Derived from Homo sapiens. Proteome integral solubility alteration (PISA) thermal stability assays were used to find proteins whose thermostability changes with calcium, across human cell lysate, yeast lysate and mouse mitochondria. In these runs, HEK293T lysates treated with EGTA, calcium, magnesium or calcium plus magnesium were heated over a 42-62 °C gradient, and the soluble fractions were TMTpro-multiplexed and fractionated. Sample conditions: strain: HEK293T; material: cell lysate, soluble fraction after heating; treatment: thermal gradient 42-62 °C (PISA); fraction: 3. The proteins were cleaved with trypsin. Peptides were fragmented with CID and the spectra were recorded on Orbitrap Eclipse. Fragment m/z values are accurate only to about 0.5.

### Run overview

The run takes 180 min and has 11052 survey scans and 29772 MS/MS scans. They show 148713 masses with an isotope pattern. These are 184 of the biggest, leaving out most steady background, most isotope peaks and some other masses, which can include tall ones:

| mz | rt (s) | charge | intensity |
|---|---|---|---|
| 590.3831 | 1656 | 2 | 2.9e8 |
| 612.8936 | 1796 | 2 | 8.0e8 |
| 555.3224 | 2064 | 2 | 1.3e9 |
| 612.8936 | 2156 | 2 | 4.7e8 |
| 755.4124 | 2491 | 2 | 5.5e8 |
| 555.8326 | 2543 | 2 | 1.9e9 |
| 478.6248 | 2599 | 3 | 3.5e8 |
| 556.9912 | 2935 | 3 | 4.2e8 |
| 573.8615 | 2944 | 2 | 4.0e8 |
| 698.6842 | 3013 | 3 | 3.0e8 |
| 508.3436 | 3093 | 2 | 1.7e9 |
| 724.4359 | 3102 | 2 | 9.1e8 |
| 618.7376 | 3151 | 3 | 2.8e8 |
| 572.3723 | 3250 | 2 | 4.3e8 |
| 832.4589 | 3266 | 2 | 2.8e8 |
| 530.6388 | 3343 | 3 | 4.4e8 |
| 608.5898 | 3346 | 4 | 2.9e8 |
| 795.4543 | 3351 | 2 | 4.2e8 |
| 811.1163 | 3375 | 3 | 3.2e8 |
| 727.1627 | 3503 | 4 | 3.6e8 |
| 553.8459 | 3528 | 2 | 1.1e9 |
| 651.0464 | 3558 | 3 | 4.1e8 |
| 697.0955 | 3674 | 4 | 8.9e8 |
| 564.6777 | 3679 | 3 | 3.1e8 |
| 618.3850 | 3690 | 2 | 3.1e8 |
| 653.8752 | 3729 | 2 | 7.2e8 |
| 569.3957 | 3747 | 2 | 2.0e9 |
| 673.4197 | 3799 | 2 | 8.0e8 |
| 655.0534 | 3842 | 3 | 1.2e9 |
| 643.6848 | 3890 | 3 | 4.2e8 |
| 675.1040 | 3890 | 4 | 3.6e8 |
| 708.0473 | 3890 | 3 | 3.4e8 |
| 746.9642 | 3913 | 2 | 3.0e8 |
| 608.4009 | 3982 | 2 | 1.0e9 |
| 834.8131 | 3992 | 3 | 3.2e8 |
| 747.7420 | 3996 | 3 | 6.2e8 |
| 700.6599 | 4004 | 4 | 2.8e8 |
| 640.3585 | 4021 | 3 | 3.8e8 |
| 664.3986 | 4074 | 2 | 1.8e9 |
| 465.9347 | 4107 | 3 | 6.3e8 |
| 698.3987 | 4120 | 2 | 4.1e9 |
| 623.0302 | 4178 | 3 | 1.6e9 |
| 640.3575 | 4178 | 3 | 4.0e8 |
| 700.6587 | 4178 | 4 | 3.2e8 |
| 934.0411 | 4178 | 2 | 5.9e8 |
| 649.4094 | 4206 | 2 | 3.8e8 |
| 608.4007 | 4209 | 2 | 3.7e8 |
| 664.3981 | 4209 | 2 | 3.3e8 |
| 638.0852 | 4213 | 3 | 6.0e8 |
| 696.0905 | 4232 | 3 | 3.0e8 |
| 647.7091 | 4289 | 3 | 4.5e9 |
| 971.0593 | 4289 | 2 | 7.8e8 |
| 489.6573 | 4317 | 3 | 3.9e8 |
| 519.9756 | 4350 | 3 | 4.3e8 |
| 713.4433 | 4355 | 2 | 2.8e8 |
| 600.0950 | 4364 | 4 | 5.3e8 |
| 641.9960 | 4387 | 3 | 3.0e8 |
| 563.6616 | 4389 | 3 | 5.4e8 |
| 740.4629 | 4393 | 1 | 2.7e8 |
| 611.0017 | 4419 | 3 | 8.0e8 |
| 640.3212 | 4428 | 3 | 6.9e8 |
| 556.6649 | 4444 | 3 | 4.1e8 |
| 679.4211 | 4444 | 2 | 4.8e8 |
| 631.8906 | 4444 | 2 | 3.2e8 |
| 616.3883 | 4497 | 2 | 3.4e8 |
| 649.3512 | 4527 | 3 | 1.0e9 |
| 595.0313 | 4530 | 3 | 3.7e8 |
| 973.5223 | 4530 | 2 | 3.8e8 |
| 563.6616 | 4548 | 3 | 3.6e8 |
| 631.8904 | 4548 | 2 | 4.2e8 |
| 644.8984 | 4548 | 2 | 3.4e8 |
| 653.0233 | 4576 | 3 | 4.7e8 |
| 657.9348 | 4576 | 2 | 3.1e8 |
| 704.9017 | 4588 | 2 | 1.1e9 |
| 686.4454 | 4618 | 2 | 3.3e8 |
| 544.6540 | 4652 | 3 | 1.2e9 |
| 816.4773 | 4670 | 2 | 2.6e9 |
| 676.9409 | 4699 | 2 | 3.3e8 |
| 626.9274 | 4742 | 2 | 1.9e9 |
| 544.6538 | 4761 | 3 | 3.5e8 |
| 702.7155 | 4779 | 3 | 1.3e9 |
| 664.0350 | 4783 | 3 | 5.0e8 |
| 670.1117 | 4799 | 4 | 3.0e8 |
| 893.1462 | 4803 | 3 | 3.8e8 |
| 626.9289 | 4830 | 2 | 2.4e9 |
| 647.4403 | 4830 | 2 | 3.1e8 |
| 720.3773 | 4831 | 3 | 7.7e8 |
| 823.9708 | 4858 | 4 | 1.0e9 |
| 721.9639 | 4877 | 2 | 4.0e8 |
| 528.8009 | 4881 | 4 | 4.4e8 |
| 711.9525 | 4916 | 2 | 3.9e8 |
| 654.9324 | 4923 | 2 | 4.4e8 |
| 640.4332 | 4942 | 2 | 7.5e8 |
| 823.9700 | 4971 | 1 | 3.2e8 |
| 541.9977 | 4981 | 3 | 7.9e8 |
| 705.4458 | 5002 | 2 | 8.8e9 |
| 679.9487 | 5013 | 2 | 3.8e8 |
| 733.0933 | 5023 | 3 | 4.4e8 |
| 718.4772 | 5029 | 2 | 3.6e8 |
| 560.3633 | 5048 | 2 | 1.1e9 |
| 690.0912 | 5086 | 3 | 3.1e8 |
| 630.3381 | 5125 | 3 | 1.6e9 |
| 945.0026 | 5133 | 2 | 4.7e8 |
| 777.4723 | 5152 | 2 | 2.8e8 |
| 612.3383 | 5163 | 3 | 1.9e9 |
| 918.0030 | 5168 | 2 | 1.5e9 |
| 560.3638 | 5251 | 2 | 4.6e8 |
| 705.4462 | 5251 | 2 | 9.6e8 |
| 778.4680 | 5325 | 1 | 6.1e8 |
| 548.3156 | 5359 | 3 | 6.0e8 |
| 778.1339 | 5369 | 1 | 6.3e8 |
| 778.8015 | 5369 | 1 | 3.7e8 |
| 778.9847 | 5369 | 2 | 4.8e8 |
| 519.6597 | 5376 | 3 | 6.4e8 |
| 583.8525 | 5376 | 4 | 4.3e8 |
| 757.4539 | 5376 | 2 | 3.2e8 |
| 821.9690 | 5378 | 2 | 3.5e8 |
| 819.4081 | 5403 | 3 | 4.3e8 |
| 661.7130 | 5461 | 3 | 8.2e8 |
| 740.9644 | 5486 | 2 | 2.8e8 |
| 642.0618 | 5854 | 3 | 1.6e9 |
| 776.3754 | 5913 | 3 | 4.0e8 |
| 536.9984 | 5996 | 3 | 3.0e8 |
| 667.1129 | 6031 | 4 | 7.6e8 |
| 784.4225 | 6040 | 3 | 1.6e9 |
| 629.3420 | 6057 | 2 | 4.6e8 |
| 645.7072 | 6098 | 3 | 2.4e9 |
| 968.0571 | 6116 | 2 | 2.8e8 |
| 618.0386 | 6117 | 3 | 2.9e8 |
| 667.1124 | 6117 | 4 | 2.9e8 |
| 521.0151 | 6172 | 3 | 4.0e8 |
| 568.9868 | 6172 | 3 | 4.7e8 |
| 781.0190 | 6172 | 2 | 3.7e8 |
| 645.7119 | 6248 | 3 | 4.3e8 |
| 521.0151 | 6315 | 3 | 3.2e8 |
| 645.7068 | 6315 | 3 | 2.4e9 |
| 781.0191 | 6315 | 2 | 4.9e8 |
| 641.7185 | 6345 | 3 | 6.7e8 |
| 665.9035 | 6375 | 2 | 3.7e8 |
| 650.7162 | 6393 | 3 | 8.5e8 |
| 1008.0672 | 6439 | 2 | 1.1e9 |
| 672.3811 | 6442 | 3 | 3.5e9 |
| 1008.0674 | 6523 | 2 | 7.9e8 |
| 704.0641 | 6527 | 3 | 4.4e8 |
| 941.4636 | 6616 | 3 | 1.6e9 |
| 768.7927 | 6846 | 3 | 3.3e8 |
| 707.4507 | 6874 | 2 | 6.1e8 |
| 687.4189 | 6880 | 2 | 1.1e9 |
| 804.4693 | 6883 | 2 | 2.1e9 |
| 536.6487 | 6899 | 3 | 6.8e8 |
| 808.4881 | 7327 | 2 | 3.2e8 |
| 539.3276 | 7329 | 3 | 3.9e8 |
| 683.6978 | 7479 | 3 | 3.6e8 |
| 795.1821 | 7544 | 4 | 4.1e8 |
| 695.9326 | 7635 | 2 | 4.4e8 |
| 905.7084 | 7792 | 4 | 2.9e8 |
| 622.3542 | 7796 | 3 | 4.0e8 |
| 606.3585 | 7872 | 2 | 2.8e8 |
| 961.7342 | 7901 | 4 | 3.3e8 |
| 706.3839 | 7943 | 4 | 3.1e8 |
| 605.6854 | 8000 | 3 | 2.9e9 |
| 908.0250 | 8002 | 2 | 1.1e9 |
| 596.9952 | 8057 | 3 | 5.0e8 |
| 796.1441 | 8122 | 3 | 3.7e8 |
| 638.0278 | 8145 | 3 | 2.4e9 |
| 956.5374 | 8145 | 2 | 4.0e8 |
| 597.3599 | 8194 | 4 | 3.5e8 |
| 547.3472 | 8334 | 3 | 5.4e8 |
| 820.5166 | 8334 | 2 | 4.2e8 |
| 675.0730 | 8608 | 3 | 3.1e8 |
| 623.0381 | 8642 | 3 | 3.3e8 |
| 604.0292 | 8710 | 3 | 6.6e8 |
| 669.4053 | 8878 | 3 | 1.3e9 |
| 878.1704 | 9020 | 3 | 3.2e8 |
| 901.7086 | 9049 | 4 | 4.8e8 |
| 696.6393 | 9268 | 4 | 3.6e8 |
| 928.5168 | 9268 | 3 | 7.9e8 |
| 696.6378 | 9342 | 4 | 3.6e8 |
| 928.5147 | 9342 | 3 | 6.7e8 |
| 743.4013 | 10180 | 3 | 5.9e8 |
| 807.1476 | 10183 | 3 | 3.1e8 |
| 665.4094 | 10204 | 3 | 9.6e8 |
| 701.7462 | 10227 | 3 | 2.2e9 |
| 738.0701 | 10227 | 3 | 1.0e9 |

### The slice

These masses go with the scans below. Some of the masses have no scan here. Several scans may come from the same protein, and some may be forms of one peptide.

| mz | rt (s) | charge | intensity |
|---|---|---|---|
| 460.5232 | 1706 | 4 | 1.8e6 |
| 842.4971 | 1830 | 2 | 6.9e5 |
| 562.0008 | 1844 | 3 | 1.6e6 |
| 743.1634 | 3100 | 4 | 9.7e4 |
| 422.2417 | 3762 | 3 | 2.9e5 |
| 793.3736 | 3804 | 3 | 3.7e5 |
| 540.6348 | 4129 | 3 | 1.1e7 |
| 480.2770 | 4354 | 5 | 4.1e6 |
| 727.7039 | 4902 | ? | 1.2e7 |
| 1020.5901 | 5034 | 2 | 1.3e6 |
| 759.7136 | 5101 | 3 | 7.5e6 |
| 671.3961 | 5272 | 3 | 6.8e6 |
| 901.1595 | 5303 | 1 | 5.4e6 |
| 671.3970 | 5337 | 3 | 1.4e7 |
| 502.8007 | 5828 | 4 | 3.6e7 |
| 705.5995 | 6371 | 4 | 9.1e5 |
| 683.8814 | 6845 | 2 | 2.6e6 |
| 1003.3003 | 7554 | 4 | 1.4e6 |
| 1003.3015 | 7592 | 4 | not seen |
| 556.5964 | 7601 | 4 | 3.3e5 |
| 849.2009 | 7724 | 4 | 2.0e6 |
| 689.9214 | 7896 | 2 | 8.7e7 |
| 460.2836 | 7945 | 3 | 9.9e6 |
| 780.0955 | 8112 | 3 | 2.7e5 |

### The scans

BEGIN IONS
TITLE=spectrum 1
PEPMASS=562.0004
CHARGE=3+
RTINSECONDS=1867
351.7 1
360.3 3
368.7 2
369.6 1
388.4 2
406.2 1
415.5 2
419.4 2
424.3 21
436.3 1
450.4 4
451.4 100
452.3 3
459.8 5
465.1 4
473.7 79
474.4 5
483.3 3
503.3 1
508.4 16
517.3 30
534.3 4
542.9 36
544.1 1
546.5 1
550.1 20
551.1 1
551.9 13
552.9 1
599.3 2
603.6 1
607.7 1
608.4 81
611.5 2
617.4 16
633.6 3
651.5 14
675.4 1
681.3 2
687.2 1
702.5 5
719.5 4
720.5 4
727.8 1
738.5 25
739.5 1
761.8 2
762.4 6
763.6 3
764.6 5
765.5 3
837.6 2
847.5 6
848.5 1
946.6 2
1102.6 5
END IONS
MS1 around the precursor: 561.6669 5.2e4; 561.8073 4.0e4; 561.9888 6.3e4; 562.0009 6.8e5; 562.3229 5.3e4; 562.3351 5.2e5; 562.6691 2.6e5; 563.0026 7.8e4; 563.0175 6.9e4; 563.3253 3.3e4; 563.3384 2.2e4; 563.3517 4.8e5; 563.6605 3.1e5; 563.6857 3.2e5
Matches:
- (tmtpro)-TQGQQVSSLK(tmtpro) (confidence 0.99)
Protein: Enhancer of mRNA-decapping protein 3 (EDC3, Q96F86)
Annotation: [(451.4, "y1"), (608.4, "b9-H2O++"), (473.7, "b6++"), (517.3, "b7++"), (738.5, "y4"), (424.3, "b5++"), (617.4, "b9++"), (508.4, "b7-H2O++"), (651.5, "y3"), (551.9, "b8-H2O++"), (847.5, "b5"), (1102.6, "b8-H2O"), (702.5, "b4-NH3"), (534.3, "b2"), (719.5, "b4"), (452.3, "y1 isotope"), (483.3, "y6++"), (419.4, "y5++"), (837.6, "y5"), (848.5, "b5 isotope"), (739.5, "y4 isotope")]

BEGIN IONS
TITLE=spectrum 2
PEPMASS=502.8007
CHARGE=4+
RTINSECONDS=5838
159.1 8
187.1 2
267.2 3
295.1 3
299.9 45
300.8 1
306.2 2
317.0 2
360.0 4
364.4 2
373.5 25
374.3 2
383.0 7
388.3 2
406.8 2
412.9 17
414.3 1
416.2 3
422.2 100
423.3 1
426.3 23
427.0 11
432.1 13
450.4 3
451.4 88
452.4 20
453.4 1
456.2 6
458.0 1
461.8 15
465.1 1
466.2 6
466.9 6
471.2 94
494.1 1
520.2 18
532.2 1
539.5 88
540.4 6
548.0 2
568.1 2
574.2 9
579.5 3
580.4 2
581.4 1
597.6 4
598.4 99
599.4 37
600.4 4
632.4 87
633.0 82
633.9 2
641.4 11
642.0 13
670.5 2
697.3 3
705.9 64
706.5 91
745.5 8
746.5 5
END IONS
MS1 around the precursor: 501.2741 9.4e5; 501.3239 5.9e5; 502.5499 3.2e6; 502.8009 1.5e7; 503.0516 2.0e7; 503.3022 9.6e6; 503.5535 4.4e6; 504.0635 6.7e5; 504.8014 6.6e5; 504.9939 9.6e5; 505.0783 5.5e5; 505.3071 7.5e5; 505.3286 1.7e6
Matches:
- (tmtpro)-NK(tmtpro)PEWFFK(tmtpro) (confidence 0.99)
Protein: Glutathione S-transferase omega-1 (GSTO1, P78417)
Annotation: [(598.4, "y2"), (451.4, "y1"), (539.5, "b4++"), (632.4, "b5++"), (705.9, "b6++"), (299.9, "y2++"), (599.4, "y2 isotope"), (373.5, "y3++"), (426.3, "b2++"), (452.4, "y1 isotope"), (745.5, "y3"), (159.1, "W immonium"), (579.5, "y6++")]

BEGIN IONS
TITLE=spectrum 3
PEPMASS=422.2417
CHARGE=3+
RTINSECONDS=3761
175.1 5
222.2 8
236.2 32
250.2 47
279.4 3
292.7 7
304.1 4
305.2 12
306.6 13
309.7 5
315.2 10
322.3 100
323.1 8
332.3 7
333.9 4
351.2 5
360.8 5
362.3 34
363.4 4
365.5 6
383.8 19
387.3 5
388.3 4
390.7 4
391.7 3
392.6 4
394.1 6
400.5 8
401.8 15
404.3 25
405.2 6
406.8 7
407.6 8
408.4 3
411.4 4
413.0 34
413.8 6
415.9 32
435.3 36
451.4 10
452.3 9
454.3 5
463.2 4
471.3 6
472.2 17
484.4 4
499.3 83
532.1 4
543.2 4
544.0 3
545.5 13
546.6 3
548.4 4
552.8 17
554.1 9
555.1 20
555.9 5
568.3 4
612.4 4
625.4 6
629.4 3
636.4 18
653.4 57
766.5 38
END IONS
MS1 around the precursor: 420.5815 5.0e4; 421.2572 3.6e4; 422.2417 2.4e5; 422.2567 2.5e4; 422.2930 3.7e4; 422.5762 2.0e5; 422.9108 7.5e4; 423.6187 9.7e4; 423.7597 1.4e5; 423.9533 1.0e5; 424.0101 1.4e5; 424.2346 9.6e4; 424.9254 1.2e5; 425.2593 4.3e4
Matches:
- (tmtpro)-GHLW(diox)LFR (confidence 0.90)
Protein: von Hippel-Lindau disease tumor suppressor (VHL, P40337)
Annotation: [(322.3, "y2"), (499.3, "b2"), (653.4, "y4"), (250.2, "b2++"), (766.5, "y5"), (435.3, "y3"), (362.3, "b1"), (415.9, "b4++"), (383.8, "y5++"), (636.4, "y4-NH3"), (472.2, "b5++"), (306.6, "b3++"), (305.2, "y2-NH3"), (471.3, "a2"), (175.1, "y1"), (363.4, "b1 isotope"), (612.4, "b3")]

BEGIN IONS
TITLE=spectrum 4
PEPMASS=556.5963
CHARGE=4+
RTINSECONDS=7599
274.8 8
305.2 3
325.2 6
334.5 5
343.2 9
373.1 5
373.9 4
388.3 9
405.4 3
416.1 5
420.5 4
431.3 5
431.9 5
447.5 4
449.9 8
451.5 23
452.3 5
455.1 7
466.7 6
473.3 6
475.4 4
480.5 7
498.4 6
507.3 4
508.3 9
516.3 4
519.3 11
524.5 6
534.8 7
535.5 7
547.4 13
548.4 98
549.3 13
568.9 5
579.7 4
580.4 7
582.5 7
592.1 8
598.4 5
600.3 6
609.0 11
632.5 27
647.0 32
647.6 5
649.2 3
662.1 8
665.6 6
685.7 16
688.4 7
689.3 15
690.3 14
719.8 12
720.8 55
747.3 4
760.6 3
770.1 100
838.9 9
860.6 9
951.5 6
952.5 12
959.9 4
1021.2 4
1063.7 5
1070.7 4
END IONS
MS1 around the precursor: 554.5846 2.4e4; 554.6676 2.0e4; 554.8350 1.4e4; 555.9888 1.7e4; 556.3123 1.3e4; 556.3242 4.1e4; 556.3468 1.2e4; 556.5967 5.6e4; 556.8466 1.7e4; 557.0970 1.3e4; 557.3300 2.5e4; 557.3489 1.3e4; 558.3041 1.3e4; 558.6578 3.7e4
Matches:
- (tmtpro)-VDLIDK(tmtpro)FVHPK(tmtpro) (confidence 0.99)
Protein: Phenylalanine--tRNA ligase, mitochondrial (FARS2, O95363)
Annotation: [(770.1, "b8++"), (548.4, "y2"), (720.8, "b7++"), (647.0, "b6++"), (632.5, "b3"), (451.5, "y1"), (685.7, "y3"), (549.3, "y2 isotope"), (519.3, "b2"), (838.9, "b9++"), (343.2, "y3++"), (860.6, "b5"), (274.8, "y2++"), (452.3, "y1 isotope")]

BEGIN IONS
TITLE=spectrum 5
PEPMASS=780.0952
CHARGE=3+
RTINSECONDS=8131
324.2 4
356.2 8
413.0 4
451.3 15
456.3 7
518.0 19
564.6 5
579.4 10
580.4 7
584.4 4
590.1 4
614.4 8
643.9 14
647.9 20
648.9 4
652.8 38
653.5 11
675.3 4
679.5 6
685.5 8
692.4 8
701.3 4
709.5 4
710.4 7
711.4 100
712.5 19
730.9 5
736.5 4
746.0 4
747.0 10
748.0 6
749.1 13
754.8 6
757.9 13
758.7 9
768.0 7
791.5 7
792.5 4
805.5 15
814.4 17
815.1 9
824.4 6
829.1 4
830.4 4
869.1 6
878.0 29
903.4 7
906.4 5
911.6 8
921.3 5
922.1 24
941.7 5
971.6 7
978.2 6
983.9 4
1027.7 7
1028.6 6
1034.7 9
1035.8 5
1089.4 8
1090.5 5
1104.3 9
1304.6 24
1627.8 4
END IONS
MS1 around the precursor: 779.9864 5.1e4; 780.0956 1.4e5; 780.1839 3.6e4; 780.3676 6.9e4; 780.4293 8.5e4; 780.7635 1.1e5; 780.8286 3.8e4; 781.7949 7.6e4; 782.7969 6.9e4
Matches:
- (tmtpro)-TYNGYWNTPLLPYK(tmtpro) (confidence 0.99)
Protein: Receptor-type tyrosine-protein phosphatase mu (PTPRM, P28827)
Annotation: [(711.4, "y3"), (652.8, "b8++"), (1304.6, "b8"), (712.5, "y3 isotope"), (518.0, "y6++"), (814.4, "b11++"), (805.5, "b11-H2O++"), (451.3, "y1"), (643.9, "b8-H2O++"), (757.9, "b10++"), (749.1, "b10-H2O++"), (1034.7, "y6"), (356.2, "y3++"), (1089.4, "b6"), (692.4, "b9-H2O++"), (614.4, "y2"), (903.4, "b5"), (824.4, "y4"), (1090.5, "b6 isotope"), (1035.8, "y6 isotope"), (709.5, "y9-H2O++"), (1627.8, "b11"), (701.3, "b9++"), (413.0, "y4++")]

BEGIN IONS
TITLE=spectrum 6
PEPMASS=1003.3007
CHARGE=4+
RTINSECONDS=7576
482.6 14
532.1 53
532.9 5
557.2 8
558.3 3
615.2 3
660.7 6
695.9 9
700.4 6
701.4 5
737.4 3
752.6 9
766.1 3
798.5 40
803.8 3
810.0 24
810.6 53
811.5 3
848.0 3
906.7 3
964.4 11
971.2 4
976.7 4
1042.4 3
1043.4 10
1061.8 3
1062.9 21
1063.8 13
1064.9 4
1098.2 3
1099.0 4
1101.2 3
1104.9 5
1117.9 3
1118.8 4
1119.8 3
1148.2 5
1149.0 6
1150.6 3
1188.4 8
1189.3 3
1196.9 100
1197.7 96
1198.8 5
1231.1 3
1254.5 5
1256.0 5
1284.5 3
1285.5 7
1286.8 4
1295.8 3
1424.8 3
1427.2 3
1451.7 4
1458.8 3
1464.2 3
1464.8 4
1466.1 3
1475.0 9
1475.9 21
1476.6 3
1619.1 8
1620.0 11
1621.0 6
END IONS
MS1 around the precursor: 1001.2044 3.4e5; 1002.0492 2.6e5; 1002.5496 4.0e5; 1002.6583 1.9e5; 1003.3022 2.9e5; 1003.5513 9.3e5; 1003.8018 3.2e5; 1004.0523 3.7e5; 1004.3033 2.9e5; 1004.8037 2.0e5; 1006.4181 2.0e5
Matches:
- (tmtpro)-K(tmtpro)LLVPC(cam)ALDPPNPNC(cam)YVC(cam)ASK(tmtpro)PEVTVR (confidence 0.90)
Protein: SUMO-activating enzyme subunit 2 (UBA2, Q9UBT2)
Annotation: [(1196.9, "y18++"), (532.1, "b4++"), (798.5, "y18+++"), (810.0, "b9++"), (1062.9, "b4"), (482.6, "b3++"), (1063.8, "b4 isotope"), (964.4, "b12++"), (752.6, "b8++"), (1475.0, "y23++"), (1619.1, "b9"), (700.4, "y6"), (660.7, "b6++"), (1148.2, "y17++")]

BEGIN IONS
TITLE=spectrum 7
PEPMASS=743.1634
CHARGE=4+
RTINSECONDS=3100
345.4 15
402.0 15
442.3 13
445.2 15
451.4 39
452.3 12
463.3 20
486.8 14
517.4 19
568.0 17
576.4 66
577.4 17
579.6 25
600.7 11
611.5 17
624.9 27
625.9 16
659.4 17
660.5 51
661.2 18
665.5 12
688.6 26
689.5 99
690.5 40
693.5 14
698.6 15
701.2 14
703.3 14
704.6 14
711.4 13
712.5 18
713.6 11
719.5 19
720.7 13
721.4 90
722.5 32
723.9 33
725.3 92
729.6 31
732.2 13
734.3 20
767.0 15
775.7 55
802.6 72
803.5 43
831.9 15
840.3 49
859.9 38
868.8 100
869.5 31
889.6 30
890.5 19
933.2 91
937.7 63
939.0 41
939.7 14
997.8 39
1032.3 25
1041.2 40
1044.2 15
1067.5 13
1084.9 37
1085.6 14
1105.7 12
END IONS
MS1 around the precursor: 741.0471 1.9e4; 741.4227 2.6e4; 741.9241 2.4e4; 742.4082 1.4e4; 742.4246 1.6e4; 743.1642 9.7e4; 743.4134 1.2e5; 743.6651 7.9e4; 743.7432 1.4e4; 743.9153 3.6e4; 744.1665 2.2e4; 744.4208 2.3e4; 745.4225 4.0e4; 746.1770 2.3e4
Matches:
- (tmtpro)-GTILISSEEGETEANNHK(tmtpro)K(tmtpro) (confidence 0.99)
Protein: SUMO-activating enzyme subunit 2 (UBA2, Q9UBT2)
Annotation: [(868.8, "y10++"), (689.5, "b4"), (933.2, "y11++"), (802.6, "b5"), (576.4, "b3"), (775.7, "y8++"), (660.5, "y6++"), (840.3, "y9++"), (803.5, "b5 isotope"), (690.5, "b4 isotope"), (1041.2, "y13++"), (451.4, "y1"), (997.8, "y12++"), (1084.9, "y14++"), (889.6, "b6"), (624.9, "y5++"), (463.3, "b2"), (890.5, "b6 isotope"), (577.4, "b3 isotope"), (568.0, "y4++"), (1044.2, "b17++"), (442.3, "y2++"), (1105.7, "b8"), (452.3, "y1 isotope")]

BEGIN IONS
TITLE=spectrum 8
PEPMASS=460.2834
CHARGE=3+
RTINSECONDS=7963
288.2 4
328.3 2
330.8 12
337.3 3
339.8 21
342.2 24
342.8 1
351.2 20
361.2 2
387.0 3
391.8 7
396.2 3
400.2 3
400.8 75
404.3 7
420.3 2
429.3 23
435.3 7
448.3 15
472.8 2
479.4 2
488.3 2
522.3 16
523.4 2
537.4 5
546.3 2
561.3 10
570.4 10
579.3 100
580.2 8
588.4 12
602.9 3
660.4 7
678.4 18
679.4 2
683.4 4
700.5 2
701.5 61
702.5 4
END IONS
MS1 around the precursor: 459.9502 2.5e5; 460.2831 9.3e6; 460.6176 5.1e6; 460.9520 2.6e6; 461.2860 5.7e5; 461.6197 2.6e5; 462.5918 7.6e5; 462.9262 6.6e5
Matches:
- (tmtpro)-VPSLVGSFIR (confidence 0.99)
Protein: Glutathione S-transferase omega-1 (GSTO1, P78417)
Annotation: [(579.3, "y5"), (400.8, "b5++"), (701.5, "b4"), (429.3, "b6++"), (339.8, "y6++"), (351.2, "b4++"), (678.4, "y6"), (522.3, "y4"), (588.4, "b3"), (330.8, "y6-H2O++"), (570.4, "b3-H2O"), (561.3, "y5-H2O"), (580.2, "y5 isotope"), (391.8, "b5-H2O++"), (660.4, "y6-H2O"), (404.3, "b1"), (435.3, "y3"), (537.4, "b8-H2O++"), (702.5, "b4 isotope"), (288.2, "y2"), (683.4, "b4-H2O"), (396.2, "y7++"), (602.9, "b9++"), (488.3, "y9++"), (420.3, "b6-H2O++"), (523.4, "y4 isotope"), (679.4, "y6 isotope")]

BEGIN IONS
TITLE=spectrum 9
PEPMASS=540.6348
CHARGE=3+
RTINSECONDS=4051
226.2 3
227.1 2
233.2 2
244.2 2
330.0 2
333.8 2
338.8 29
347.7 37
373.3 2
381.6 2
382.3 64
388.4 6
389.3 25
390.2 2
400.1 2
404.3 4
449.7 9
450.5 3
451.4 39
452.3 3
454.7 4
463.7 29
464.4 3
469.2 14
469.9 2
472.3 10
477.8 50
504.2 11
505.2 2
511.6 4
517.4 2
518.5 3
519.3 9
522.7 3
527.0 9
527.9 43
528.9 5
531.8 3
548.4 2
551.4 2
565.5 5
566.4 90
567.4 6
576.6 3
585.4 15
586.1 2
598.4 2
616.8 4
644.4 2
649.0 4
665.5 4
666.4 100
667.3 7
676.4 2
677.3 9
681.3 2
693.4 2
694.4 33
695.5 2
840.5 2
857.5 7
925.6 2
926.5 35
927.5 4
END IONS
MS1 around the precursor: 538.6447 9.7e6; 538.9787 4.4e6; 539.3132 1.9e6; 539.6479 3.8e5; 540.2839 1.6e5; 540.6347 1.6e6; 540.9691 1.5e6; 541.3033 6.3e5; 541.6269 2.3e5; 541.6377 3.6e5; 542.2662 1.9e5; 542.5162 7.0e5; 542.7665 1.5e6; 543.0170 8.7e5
Matches:
- (tmtpro)-VDFPYQDK(tmtpro) (confidence 0.99)
Protein: Glutathione-specific gamma-glutamylcyclotransferase 2 (CHAC2, Q8WUX2)
Annotation: [(666.4, "b3"), (566.4, "y2"), (382.3, "b4++"), (477.8, "y5++"), (527.9, "b6++"), (451.4, "y1"), (347.7, "y3++"), (926.5, "b5"), (694.4, "y3"), (463.7, "b5++"), (585.4, "b7++"), (469.2, "y5-NH3++ or y5-H2O++"), (677.3, "y3-NH3"), (519.3, "b2"), (857.5, "y4"), (667.3, "b3 isotope"), (567.4, "y2 isotope"), (927.5, "b5 isotope"), (404.3, "b1"), (226.2, "y1++"), (452.3, "y1 isotope"), (695.5, "y3 isotope"), (551.4, "y6++"), (548.4, "y2-H2O")]

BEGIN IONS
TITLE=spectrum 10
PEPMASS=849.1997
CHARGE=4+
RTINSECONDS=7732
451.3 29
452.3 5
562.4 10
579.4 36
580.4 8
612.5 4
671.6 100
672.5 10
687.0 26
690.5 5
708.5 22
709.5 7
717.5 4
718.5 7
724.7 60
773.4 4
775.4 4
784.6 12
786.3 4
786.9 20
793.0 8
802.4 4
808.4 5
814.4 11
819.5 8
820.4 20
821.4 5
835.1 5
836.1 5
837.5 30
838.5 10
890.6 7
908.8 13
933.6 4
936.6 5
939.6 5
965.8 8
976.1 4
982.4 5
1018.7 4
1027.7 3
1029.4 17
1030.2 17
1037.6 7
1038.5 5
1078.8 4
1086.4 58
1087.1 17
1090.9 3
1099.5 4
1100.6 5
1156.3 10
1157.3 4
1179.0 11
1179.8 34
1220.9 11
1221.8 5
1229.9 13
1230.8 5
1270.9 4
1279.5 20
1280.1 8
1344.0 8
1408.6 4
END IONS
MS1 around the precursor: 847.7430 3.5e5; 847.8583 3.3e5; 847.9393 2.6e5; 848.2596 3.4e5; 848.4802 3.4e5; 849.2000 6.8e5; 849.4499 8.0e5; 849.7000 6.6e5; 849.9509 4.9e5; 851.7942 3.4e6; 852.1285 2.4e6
Matches:
- (tmtpro)-LC(cam)DDTK(tmtpro)PETFNQLWTVEEQK(tmtpro) (confidence 0.99)
Protein: ZZ-type zinc finger-containing protein 3 (ZZZ3, Q8IYH5)
Annotation: [(671.6, "b6++"), (1086.4, "b13++"), (579.4, "y2"), (837.5, "y4"), (451.3, "y1"), (708.5, "y3"), (820.4, "y4-NH3"), (1279.5, "b16++"), (1029.4, "b12++"), (1229.9, "b15++"), (908.8, "b10++"), (784.6, "b8++"), (1179.0, "b14++"), (1220.9, "b15-H2O++"), (838.5, "y4 isotope"), (562.4, "y2-NH3"), (1344.0, "b17++"), (580.4, "y2 isotope"), (819.5, "y4-H2O"), (965.8, "b11++"), (709.5, "y3 isotope"), (1037.6, "y6"), (690.5, "y3-H2O"), (452.3, "y1 isotope"), (936.6, "y5"), (835.1, "b9++"), (808.4, "b4"), (821.4, "y4-NH3 isotope"), (1038.5, "y6 isotope"), (612.5, "y7++")]

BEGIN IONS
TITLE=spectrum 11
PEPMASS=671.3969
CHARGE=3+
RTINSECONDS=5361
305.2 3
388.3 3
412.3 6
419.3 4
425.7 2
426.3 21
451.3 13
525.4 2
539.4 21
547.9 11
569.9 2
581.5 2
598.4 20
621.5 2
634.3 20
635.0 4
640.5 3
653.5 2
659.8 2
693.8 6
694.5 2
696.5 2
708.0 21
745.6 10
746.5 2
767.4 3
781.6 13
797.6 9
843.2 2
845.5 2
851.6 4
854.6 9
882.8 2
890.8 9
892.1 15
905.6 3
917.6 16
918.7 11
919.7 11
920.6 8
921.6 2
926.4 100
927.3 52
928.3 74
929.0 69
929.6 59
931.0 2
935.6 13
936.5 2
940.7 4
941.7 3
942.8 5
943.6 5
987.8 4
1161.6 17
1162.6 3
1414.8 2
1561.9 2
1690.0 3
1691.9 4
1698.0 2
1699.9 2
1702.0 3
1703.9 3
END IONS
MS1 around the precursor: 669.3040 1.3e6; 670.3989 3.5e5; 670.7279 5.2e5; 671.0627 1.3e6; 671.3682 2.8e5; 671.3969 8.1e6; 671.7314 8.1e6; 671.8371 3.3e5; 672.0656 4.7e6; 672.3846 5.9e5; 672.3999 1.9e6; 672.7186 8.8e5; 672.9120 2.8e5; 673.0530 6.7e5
Compared with scan 2, the neutral mass is about 4.00 Da heavier. Shared peaks include that scan's b2++, b4++, y1, y2 and y3. Moved by the same mass, divided by the ion's charge: that scan's b5++ to 634.3, b6++ to 708.0.
Matches:
- (tmtpro)-NK(tmtpro)PEW(kyn)FFK(tmtpro) (confidence 0.90)
Protein: Glutathione S-transferase omega-1 (GSTO1, P78417)
Annotation: [(426.3, "b2++"), (539.4, "b4++"), (708.0, "b6++"), (598.4, "y2"), (634.3, "b5++"), (1161.6, "y6"), (451.3, "y1"), (781.6, "b7++"), (935.6, "y4"), (745.6, "y3"), (797.6, "y7++"), (419.3, "b1"), (851.6, "b2"), (1162.6, "y6 isotope"), (936.5, "y4 isotope"), (1414.8, "b6"), (746.5, "y3 isotope"), (1561.9, "b7")]

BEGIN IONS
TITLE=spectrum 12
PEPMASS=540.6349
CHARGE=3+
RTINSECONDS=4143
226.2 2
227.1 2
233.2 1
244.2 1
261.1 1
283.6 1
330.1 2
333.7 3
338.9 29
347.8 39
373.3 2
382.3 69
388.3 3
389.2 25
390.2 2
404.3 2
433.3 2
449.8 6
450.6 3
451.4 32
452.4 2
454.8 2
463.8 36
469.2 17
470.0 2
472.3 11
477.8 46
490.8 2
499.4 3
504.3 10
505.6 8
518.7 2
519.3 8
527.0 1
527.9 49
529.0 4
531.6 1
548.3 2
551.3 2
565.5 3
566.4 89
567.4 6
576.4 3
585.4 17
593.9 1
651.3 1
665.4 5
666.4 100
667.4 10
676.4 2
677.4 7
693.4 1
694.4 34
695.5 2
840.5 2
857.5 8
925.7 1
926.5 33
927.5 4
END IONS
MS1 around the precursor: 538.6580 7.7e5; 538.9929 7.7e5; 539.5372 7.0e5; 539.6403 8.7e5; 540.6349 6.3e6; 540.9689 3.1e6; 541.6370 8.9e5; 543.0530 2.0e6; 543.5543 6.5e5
The same precursor as scan 9, but 2 min later. Shared peaks include that scan's b7++, y1, y1++, y2, y3, y3++, y4 and y5++.
Matches:
- (tmtpro)-VDFPYQDK(tmtpro) (confidence 0.99)
Protein: Glutathione-specific gamma-glutamylcyclotransferase 2 (CHAC2, Q8WUX2)
Annotation: [(666.4, "b3"), (566.4, "y2"), (382.3, "b4++"), (527.9, "b6++"), (477.8, "y5++"), (347.8, "y3++"), (463.8, "b5++"), (694.4, "y3"), (926.5, "b5"), (451.4, "y1"), (469.2, "y5-NH3++ or y5-H2O++"), (585.4, "b7++"), (667.4, "b3 isotope"), (519.3, "b2"), (857.5, "y4"), (677.4, "y3-NH3"), (567.4, "y2 isotope"), (927.5, "b5 isotope"), (576.4, "b7-H2O++"), (695.5, "y3 isotope"), (676.4, "y3-H2O"), (404.3, "b1"), (454.8, "b5-H2O++"), (840.5, "y4-NH3"), (226.2, "y1++"), (452.4, "y1 isotope")]

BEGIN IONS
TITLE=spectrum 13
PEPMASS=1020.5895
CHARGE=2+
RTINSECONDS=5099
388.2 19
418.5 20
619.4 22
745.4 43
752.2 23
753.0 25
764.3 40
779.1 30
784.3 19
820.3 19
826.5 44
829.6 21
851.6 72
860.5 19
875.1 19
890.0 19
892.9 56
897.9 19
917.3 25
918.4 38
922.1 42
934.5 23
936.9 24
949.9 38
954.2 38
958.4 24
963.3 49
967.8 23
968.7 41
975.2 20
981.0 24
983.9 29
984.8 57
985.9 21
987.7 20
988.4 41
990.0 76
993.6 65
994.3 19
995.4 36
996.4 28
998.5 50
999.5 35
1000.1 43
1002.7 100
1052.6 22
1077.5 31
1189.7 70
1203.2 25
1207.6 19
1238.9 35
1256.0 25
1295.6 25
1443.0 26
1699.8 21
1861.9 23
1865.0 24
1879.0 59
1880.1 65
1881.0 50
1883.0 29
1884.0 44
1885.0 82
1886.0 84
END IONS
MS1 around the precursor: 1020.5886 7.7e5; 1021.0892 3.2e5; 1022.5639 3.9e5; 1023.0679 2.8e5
Matches:
- (tmtpro)-NK(tmtpro)PEW(diox)FFK(tmtpro) (confidence 0.40)
Protein: Glutathione S-transferase omega-1 (GSTO1, P78417), if the peptide is right
Annotation: [(851.6, "b2"), (1189.7, "y6"), (963.3, "y4"), (745.4, "y3"), (1077.5, "b4"), (1295.6, "b5")]

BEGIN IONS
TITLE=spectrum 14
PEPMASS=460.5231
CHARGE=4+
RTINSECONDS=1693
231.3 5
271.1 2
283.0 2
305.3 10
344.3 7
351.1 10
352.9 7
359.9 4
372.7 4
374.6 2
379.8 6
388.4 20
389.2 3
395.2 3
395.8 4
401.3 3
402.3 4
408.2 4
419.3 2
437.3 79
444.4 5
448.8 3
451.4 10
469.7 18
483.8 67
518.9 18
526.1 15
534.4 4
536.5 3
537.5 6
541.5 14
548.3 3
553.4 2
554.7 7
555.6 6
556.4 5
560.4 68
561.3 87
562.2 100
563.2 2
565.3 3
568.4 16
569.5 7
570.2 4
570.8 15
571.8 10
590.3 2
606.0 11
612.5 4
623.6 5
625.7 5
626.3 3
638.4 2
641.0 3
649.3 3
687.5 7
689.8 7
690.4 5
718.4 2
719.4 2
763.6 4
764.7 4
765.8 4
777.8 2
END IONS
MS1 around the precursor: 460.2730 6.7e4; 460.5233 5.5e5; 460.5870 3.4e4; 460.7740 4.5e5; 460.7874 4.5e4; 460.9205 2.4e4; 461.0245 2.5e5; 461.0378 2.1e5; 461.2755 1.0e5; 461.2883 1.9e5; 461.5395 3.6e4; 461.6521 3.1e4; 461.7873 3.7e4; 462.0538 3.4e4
Matches:
- (tmtpro)-RPAEDYVPRK(tmtpro) (confidence 0.99)
Protein: Transcription elongation factor A protein-like 3 (TCEAL3, Q969E4) (or a close relative)
Annotation: [(437.3, "b5++"), (483.8, "y5++"), (518.9, "b6++"), (568.4, "b7++"), (541.5, "y6++"), (606.0, "y7++"), (451.4, "y1")]

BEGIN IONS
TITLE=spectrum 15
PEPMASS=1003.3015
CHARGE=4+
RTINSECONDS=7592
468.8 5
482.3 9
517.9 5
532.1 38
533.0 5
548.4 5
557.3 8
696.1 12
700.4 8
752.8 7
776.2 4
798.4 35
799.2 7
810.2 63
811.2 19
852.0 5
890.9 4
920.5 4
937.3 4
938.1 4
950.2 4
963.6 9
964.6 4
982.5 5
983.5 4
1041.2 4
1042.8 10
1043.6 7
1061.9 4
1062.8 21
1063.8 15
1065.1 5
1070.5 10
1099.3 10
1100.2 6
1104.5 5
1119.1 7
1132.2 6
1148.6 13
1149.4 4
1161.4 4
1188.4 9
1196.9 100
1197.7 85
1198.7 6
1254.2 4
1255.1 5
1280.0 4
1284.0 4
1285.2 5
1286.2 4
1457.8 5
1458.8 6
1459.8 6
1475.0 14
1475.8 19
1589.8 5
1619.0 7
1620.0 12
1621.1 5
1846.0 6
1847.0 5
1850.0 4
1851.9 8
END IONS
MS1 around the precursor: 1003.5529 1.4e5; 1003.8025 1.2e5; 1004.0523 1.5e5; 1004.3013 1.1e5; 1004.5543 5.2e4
Same precursor as scan 6 and at about the same time. Recurring here: scan 6's b4, b4++, b9, b9++, y6, y18++, y18+++ and y23++.
Matches:
- (tmtpro)-K(tmtpro)LLVPC(cam)ALDPPNPNC(cam)YVC(cam)ASK(tmtpro)PEVTVR (confidence 0.90)
Protein: SUMO-activating enzyme subunit 2 (UBA2, Q9UBT2)
Annotation: [(1196.9, "y18++"), (810.2, "b9++"), (532.1, "b4++"), (798.4, "y18+++"), (1062.8, "b4"), (1475.8, "a8"), (1063.8, "b4 isotope"), (1475.0, "y23++"), (696.1, "b7++"), (1099.3, "y16++"), (1042.8, "y15++"), (482.3, "b3++"), (963.6, "b3"), (700.4, "y6"), (1619.0, "b9"), (1254.2, "y19++"), (964.6, "b3 isotope")]

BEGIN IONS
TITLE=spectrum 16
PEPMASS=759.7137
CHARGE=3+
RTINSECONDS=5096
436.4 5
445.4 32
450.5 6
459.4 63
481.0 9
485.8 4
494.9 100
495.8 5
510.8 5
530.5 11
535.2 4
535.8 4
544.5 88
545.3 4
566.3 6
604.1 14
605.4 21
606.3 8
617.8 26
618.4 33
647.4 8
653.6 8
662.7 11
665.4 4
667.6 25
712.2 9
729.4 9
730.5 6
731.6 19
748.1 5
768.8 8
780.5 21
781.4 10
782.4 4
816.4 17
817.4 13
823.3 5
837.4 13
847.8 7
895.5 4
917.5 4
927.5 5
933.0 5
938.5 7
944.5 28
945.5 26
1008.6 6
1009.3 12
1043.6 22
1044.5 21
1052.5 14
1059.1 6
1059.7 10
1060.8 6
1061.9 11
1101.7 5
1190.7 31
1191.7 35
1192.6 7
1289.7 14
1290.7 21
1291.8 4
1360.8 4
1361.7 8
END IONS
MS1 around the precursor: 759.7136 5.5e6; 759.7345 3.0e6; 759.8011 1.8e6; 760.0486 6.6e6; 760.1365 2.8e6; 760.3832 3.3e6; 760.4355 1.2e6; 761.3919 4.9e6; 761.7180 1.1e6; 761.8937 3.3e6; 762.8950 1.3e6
Matches:
- (tmtpro)-C(cam)LSDHAVFVQSYYLDR (confidence 0.99)
Protein: Mothers against decapentaplegic homolog 4 (SMAD4, Q13485)
Annotation: [(494.9, "b6++"), (544.5, "b7++"), (459.4, "b5++"), (1190.7, "y9"), (944.5, "y7"), (617.8, "b8++"), (667.6, "b9++"), (1043.6, "y8"), (780.5, "b4"), (605.4, "y15+++"), (731.6, "b10++"), (816.4, "y6"), (1289.7, "y10"), (781.4, "b4 isotope"), (729.4, "y5"), (647.4, "b3-H2O"), (566.3, "y4"), (927.5, "y7-NH3"), (917.5, "b5"), (665.4, "b3"), (1360.8, "y11")]

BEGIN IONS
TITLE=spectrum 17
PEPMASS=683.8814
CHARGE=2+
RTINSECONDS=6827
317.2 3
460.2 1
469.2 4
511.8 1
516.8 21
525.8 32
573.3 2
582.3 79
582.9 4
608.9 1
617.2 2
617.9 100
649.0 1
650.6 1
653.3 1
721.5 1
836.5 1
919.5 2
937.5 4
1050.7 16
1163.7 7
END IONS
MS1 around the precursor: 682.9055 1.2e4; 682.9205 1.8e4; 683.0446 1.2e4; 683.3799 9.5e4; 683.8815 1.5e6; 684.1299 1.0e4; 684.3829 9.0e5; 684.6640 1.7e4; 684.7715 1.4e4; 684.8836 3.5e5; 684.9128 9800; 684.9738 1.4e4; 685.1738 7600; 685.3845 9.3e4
Matches:
- (tmtpro)-TLAMDTILAN (confidence 0.90)
Protein: Glucosamine-6-phosphate deaminase 1 (GNPDA1, P46926) (or a close relative)
Annotation: [(1050.7, "b7"), (1163.7, "b8"), (937.5, "b6"), (317.2, "y3"), (919.5, "b6-H2O"), (721.5, "b4"), (836.5, "b5")]

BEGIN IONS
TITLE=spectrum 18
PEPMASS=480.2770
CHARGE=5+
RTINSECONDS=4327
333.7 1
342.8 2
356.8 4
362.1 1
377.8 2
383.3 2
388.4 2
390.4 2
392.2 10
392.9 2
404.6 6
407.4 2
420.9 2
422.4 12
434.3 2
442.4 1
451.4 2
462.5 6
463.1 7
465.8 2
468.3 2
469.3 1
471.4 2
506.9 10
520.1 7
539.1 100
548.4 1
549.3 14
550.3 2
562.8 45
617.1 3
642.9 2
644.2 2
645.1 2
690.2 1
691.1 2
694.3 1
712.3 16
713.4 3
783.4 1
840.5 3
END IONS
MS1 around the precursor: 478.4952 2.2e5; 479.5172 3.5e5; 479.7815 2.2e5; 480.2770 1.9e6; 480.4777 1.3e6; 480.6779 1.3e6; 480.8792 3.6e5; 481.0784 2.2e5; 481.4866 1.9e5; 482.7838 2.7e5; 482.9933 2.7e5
Matches:
- (tmtpro)-EDYAGLK(tmtpro)EEFRK(tmtpro) (confidence 0.99)
Protein: Glutathione S-transferase omega-1 (GSTO1, P78417)
Annotation: [(539.1, "y8+++"), (562.8, "y9+++"), (712.3, "b3"), (549.3, "b2"), (506.9, "y5++"), (392.2, "b4++"), (840.5, "b5"), (713.4, "b3 isotope"), (617.1, "y10+++"), (377.8, "y3++"), (468.3, "b6-H2O++"), (434.3, "b1"), (550.3, "b2 isotope")]

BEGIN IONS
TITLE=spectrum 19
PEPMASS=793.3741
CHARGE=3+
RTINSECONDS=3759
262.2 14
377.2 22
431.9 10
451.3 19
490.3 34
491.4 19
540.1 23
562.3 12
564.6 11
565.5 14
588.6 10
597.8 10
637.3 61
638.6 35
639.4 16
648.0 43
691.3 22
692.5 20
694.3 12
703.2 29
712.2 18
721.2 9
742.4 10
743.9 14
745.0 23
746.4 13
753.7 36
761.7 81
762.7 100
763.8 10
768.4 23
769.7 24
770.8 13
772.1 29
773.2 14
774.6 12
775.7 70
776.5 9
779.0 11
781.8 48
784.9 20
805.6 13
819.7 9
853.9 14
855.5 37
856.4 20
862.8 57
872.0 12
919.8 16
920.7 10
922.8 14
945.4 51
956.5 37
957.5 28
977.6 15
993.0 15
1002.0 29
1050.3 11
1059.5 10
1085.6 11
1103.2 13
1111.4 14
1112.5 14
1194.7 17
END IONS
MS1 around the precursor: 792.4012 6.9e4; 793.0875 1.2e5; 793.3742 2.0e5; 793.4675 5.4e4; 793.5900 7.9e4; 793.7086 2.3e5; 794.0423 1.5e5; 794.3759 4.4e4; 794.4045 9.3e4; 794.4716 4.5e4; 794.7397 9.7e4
Matches:
- (tmtpro)-SVAENGDTDTQTSMFLDSR (confidence 0.99)
Protein: ZZ-type zinc finger-containing protein 3 (ZZZ3, Q8IYH5)
Annotation: [(762.7, "b12++"), (637.3, "y5"), (945.4, "b15++"), (648.0, "b10++"), (855.5, "y7"), (956.5, "y8"), (490.3, "y4"), (957.5, "y8 isotope"), (768.4, "y6"), (691.3, "b4"), (377.2, "y3"), (856.4, "y7 isotope"), (712.2, "b11++"), (977.6, "b7"), (262.2, "y2"), (562.3, "b3")]

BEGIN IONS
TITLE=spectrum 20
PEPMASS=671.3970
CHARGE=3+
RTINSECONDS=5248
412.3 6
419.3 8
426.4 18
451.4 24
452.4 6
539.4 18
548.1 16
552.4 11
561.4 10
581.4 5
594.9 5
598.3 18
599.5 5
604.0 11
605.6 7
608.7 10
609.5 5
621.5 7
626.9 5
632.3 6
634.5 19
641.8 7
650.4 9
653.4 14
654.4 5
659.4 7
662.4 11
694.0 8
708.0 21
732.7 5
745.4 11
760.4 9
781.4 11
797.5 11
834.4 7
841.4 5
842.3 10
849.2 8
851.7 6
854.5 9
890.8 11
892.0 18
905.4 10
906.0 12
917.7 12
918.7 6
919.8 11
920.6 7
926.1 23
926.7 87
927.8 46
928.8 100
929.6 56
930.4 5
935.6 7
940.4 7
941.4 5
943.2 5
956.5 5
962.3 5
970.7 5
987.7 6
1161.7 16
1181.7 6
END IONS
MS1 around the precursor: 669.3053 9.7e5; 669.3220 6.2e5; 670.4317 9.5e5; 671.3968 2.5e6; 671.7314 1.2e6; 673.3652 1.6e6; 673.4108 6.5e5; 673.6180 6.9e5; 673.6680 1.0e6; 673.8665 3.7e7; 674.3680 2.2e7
Same precursor as scan 11, but 2 min earlier. Shared peaks include that scan's b6++, b7++, y1, y2, y3, y4, y6 and y7++.
Matches:
- (tmtpro)-NK(tmtpro)PEW(kyn)FFK(tmtpro) (confidence 0.90)
Protein: Glutathione S-transferase omega-1 (GSTO1, P78417)
Annotation: [(451.4, "y1"), (708.0, "b6++"), (634.5, "b5++"), (539.4, "b4++"), (598.3, "y2"), (426.4, "b2++"), (1161.7, "y6"), (781.4, "b7++"), (745.4, "y3"), (797.5, "y7++"), (419.3, "b1"), (935.6, "y4"), (452.4, "y1 isotope"), (851.7, "b2"), (599.5, "y2 isotope")]

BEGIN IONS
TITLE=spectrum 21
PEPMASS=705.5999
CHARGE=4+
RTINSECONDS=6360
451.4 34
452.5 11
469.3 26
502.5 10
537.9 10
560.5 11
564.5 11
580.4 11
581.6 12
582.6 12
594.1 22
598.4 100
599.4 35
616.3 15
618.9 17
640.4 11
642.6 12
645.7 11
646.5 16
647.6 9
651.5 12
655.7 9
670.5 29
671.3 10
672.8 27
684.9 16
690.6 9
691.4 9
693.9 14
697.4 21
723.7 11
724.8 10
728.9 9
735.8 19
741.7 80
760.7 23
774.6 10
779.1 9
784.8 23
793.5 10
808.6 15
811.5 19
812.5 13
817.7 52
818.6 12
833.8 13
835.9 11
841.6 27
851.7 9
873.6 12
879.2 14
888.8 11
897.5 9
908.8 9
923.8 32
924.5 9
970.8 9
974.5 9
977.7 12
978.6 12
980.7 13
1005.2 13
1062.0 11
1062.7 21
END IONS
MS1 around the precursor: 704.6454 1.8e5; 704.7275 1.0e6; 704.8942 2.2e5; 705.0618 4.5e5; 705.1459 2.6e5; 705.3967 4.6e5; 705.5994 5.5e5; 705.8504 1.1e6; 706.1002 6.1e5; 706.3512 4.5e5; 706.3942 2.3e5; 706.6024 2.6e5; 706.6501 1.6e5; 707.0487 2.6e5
Matches:
- (tmtpro)-ANIVAYHDSIMNPDYNVEFFR (confidence 0.90)
Protein: SUMO-activating enzyme subunit 2 (UBA2, Q9UBT2)
Annotation: [(598.4, "y4"), (817.7, "b12++"), (599.4, "y4 isotope"), (451.4, "y3-H2O"), (923.8, "b14++"), (469.3, "y3"), (760.7, "b11++"), (697.4, "y5"), (811.5, "y6"), (1005.2, "b15++"), (1062.0, "b16++"), (452.5, "y3-H2O isotope"), (974.5, "y7")]

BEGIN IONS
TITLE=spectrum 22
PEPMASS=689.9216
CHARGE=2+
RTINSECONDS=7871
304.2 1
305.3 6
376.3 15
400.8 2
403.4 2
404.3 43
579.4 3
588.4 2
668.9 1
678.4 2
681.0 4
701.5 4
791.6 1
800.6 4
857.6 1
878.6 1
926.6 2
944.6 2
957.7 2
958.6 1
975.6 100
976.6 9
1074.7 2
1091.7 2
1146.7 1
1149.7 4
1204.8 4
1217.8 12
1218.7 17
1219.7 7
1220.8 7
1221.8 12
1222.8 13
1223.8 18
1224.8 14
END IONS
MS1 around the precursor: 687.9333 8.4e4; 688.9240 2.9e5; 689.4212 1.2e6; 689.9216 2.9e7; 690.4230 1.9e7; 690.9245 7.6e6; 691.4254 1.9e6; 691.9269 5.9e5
Same neutral mass as scan 8, at another charge, but 2 min earlier. The peaks in common include that scan's b1, b3, b4 and y5.
Matches:
- (tmtpro)-VPSLVGSFIR (confidence 0.99)
Protein: Glutathione S-transferase omega-1 (GSTO1, P78417)
Annotation: [(975.6, "y9"), (404.3, "b1"), (376.3, "a1"), (976.6, "y9 isotope"), (800.6, "b5"), (1204.8, "b9"), (701.5, "b4"), (681.0, "p-H2O++"), (579.4, "y5"), (926.6, "b7-H2O"), (1091.7, "b8"), (944.6, "b7"), (957.7, "y9-H2O"), (588.4, "b3"), (857.6, "b6")]

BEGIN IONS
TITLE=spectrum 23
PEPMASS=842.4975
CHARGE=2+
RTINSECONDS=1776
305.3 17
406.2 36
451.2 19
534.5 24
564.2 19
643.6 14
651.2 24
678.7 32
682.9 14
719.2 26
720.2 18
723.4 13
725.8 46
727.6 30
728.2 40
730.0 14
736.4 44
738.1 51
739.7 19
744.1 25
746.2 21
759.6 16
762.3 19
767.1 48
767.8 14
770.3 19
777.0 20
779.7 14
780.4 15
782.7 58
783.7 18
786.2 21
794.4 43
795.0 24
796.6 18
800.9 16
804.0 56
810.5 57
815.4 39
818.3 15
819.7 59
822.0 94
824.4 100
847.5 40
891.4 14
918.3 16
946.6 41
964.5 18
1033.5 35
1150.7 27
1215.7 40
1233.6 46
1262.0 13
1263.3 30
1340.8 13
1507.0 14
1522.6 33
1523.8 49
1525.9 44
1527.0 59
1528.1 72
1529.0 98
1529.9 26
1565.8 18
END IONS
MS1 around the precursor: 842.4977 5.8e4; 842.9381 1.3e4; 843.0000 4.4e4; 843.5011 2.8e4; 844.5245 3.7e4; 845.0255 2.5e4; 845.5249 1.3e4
Matches:
- (tmtpro)-TQGQQVSSLK(tmtpro) (confidence 0.99)
Protein: Enhancer of mRNA-decapping protein 3 (EDC3, Q96F86)
Annotation: [(1233.6, "b9"), (946.6, "b6"), (847.5, "b5"), (406.2, "b1"), (1033.5, "b7"), (1150.7, "y8"), (451.2, "y1")]

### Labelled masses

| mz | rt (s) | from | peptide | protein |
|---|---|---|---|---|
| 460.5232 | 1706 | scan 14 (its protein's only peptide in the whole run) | (tmtpro)-RPAEDYVPRK(tmtpro) | TCEAL3 (or a close relative) (rests on one peptide) |
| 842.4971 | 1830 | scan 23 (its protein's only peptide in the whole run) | (tmtpro)-TQGQQVSSLK(tmtpro) | EDC3 (rests on one peptide) |
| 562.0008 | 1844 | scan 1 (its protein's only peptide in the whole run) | (tmtpro)-TQGQQVSSLK(tmtpro) | EDC3 (rests on one peptide) |
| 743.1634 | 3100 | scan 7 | (tmtpro)-GTILISSEEGETEANNHK(tmtpro)K(tmtpro) | UBA2 |
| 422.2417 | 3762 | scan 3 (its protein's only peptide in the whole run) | (tmtpro)-GHLW(diox)LFR | VHL (rests on one peptide) |
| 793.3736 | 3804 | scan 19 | (tmtpro)-SVAENGDTDTQTSMFLDSR | ZZZ3 |
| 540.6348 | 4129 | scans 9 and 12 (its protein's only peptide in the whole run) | (tmtpro)-VDFPYQDK(tmtpro) | CHAC2 (rests on one peptide) |
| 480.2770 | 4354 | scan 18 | (tmtpro)-EDYAGLK(tmtpro)EEFRK(tmtpro) | GSTO1 |
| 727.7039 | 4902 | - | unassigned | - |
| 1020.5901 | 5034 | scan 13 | (tmtpro)-NK(tmtpro)PEW(diox)FFK(tmtpro) (only a guess) | GSTO1, if the peptide is right |
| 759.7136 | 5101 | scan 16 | (tmtpro)-C(cam)LSDHAVFVQSYYLDR | SMAD4 |
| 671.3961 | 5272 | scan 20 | (tmtpro)-NK(tmtpro)PEW(kyn)FFK(tmtpro) | GSTO1 |
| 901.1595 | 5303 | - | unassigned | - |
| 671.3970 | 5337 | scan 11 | (tmtpro)-NK(tmtpro)PEW(kyn)FFK(tmtpro) | GSTO1 |
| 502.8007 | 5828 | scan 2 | (tmtpro)-NK(tmtpro)PEWFFK(tmtpro) | GSTO1 |
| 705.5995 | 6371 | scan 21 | (tmtpro)-ANIVAYHDSIMNPDYNVEFFR | UBA2 |
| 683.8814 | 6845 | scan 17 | (tmtpro)-TLAMDTILAN | GNPDA1 (or a close relative) |
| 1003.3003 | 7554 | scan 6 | (tmtpro)-K(tmtpro)LLVPC(cam)ALDPPNPNC(cam)YVC(cam)ASK(tmtpro)PEVTVR | UBA2 |
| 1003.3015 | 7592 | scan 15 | (tmtpro)-K(tmtpro)LLVPC(cam)ALDPPNPNC(cam)YVC(cam)ASK(tmtpro)PEVTVR | UBA2 |
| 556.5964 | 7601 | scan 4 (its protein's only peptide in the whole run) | (tmtpro)-VDLIDK(tmtpro)FVHPK(tmtpro) | FARS2 (rests on one peptide) |
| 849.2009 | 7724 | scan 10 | (tmtpro)-LC(cam)DDTK(tmtpro)PETFNQLWTVEEQK(tmtpro) | ZZZ3 |
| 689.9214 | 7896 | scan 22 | (tmtpro)-VPSLVGSFIR | GSTO1 |
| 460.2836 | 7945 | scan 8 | (tmtpro)-VPSLVGSFIR | GSTO1 |
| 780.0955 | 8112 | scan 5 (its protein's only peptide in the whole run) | (tmtpro)-TYNGYWNTPLLPYK(tmtpro) | PTPRM (rests on one peptide) |

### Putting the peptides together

- Scans 2, 8, 11, 18, 20 and 22: 3 peptides of Glutathione S-transferase omega-1 (GSTO1, P78417). These scans cover residues 58-65, 123-132 and 137-148 of its 241 residues. Scan 13 may belong here too.
- Scans 6, 7, 15 and 21: 3 peptides of SUMO-activating enzyme subunit 2 (UBA2, Q9UBT2). These scans cover residues 87-107, 427-453 and 487-505 of its 640 residues.
- Scans 10 and 19: 2 peptides of ZZ-type zinc finger-containing protein 3 (ZZZ3, Q8IYH5). These scans cover residues 238-256 and 642-661 of its 903 residues.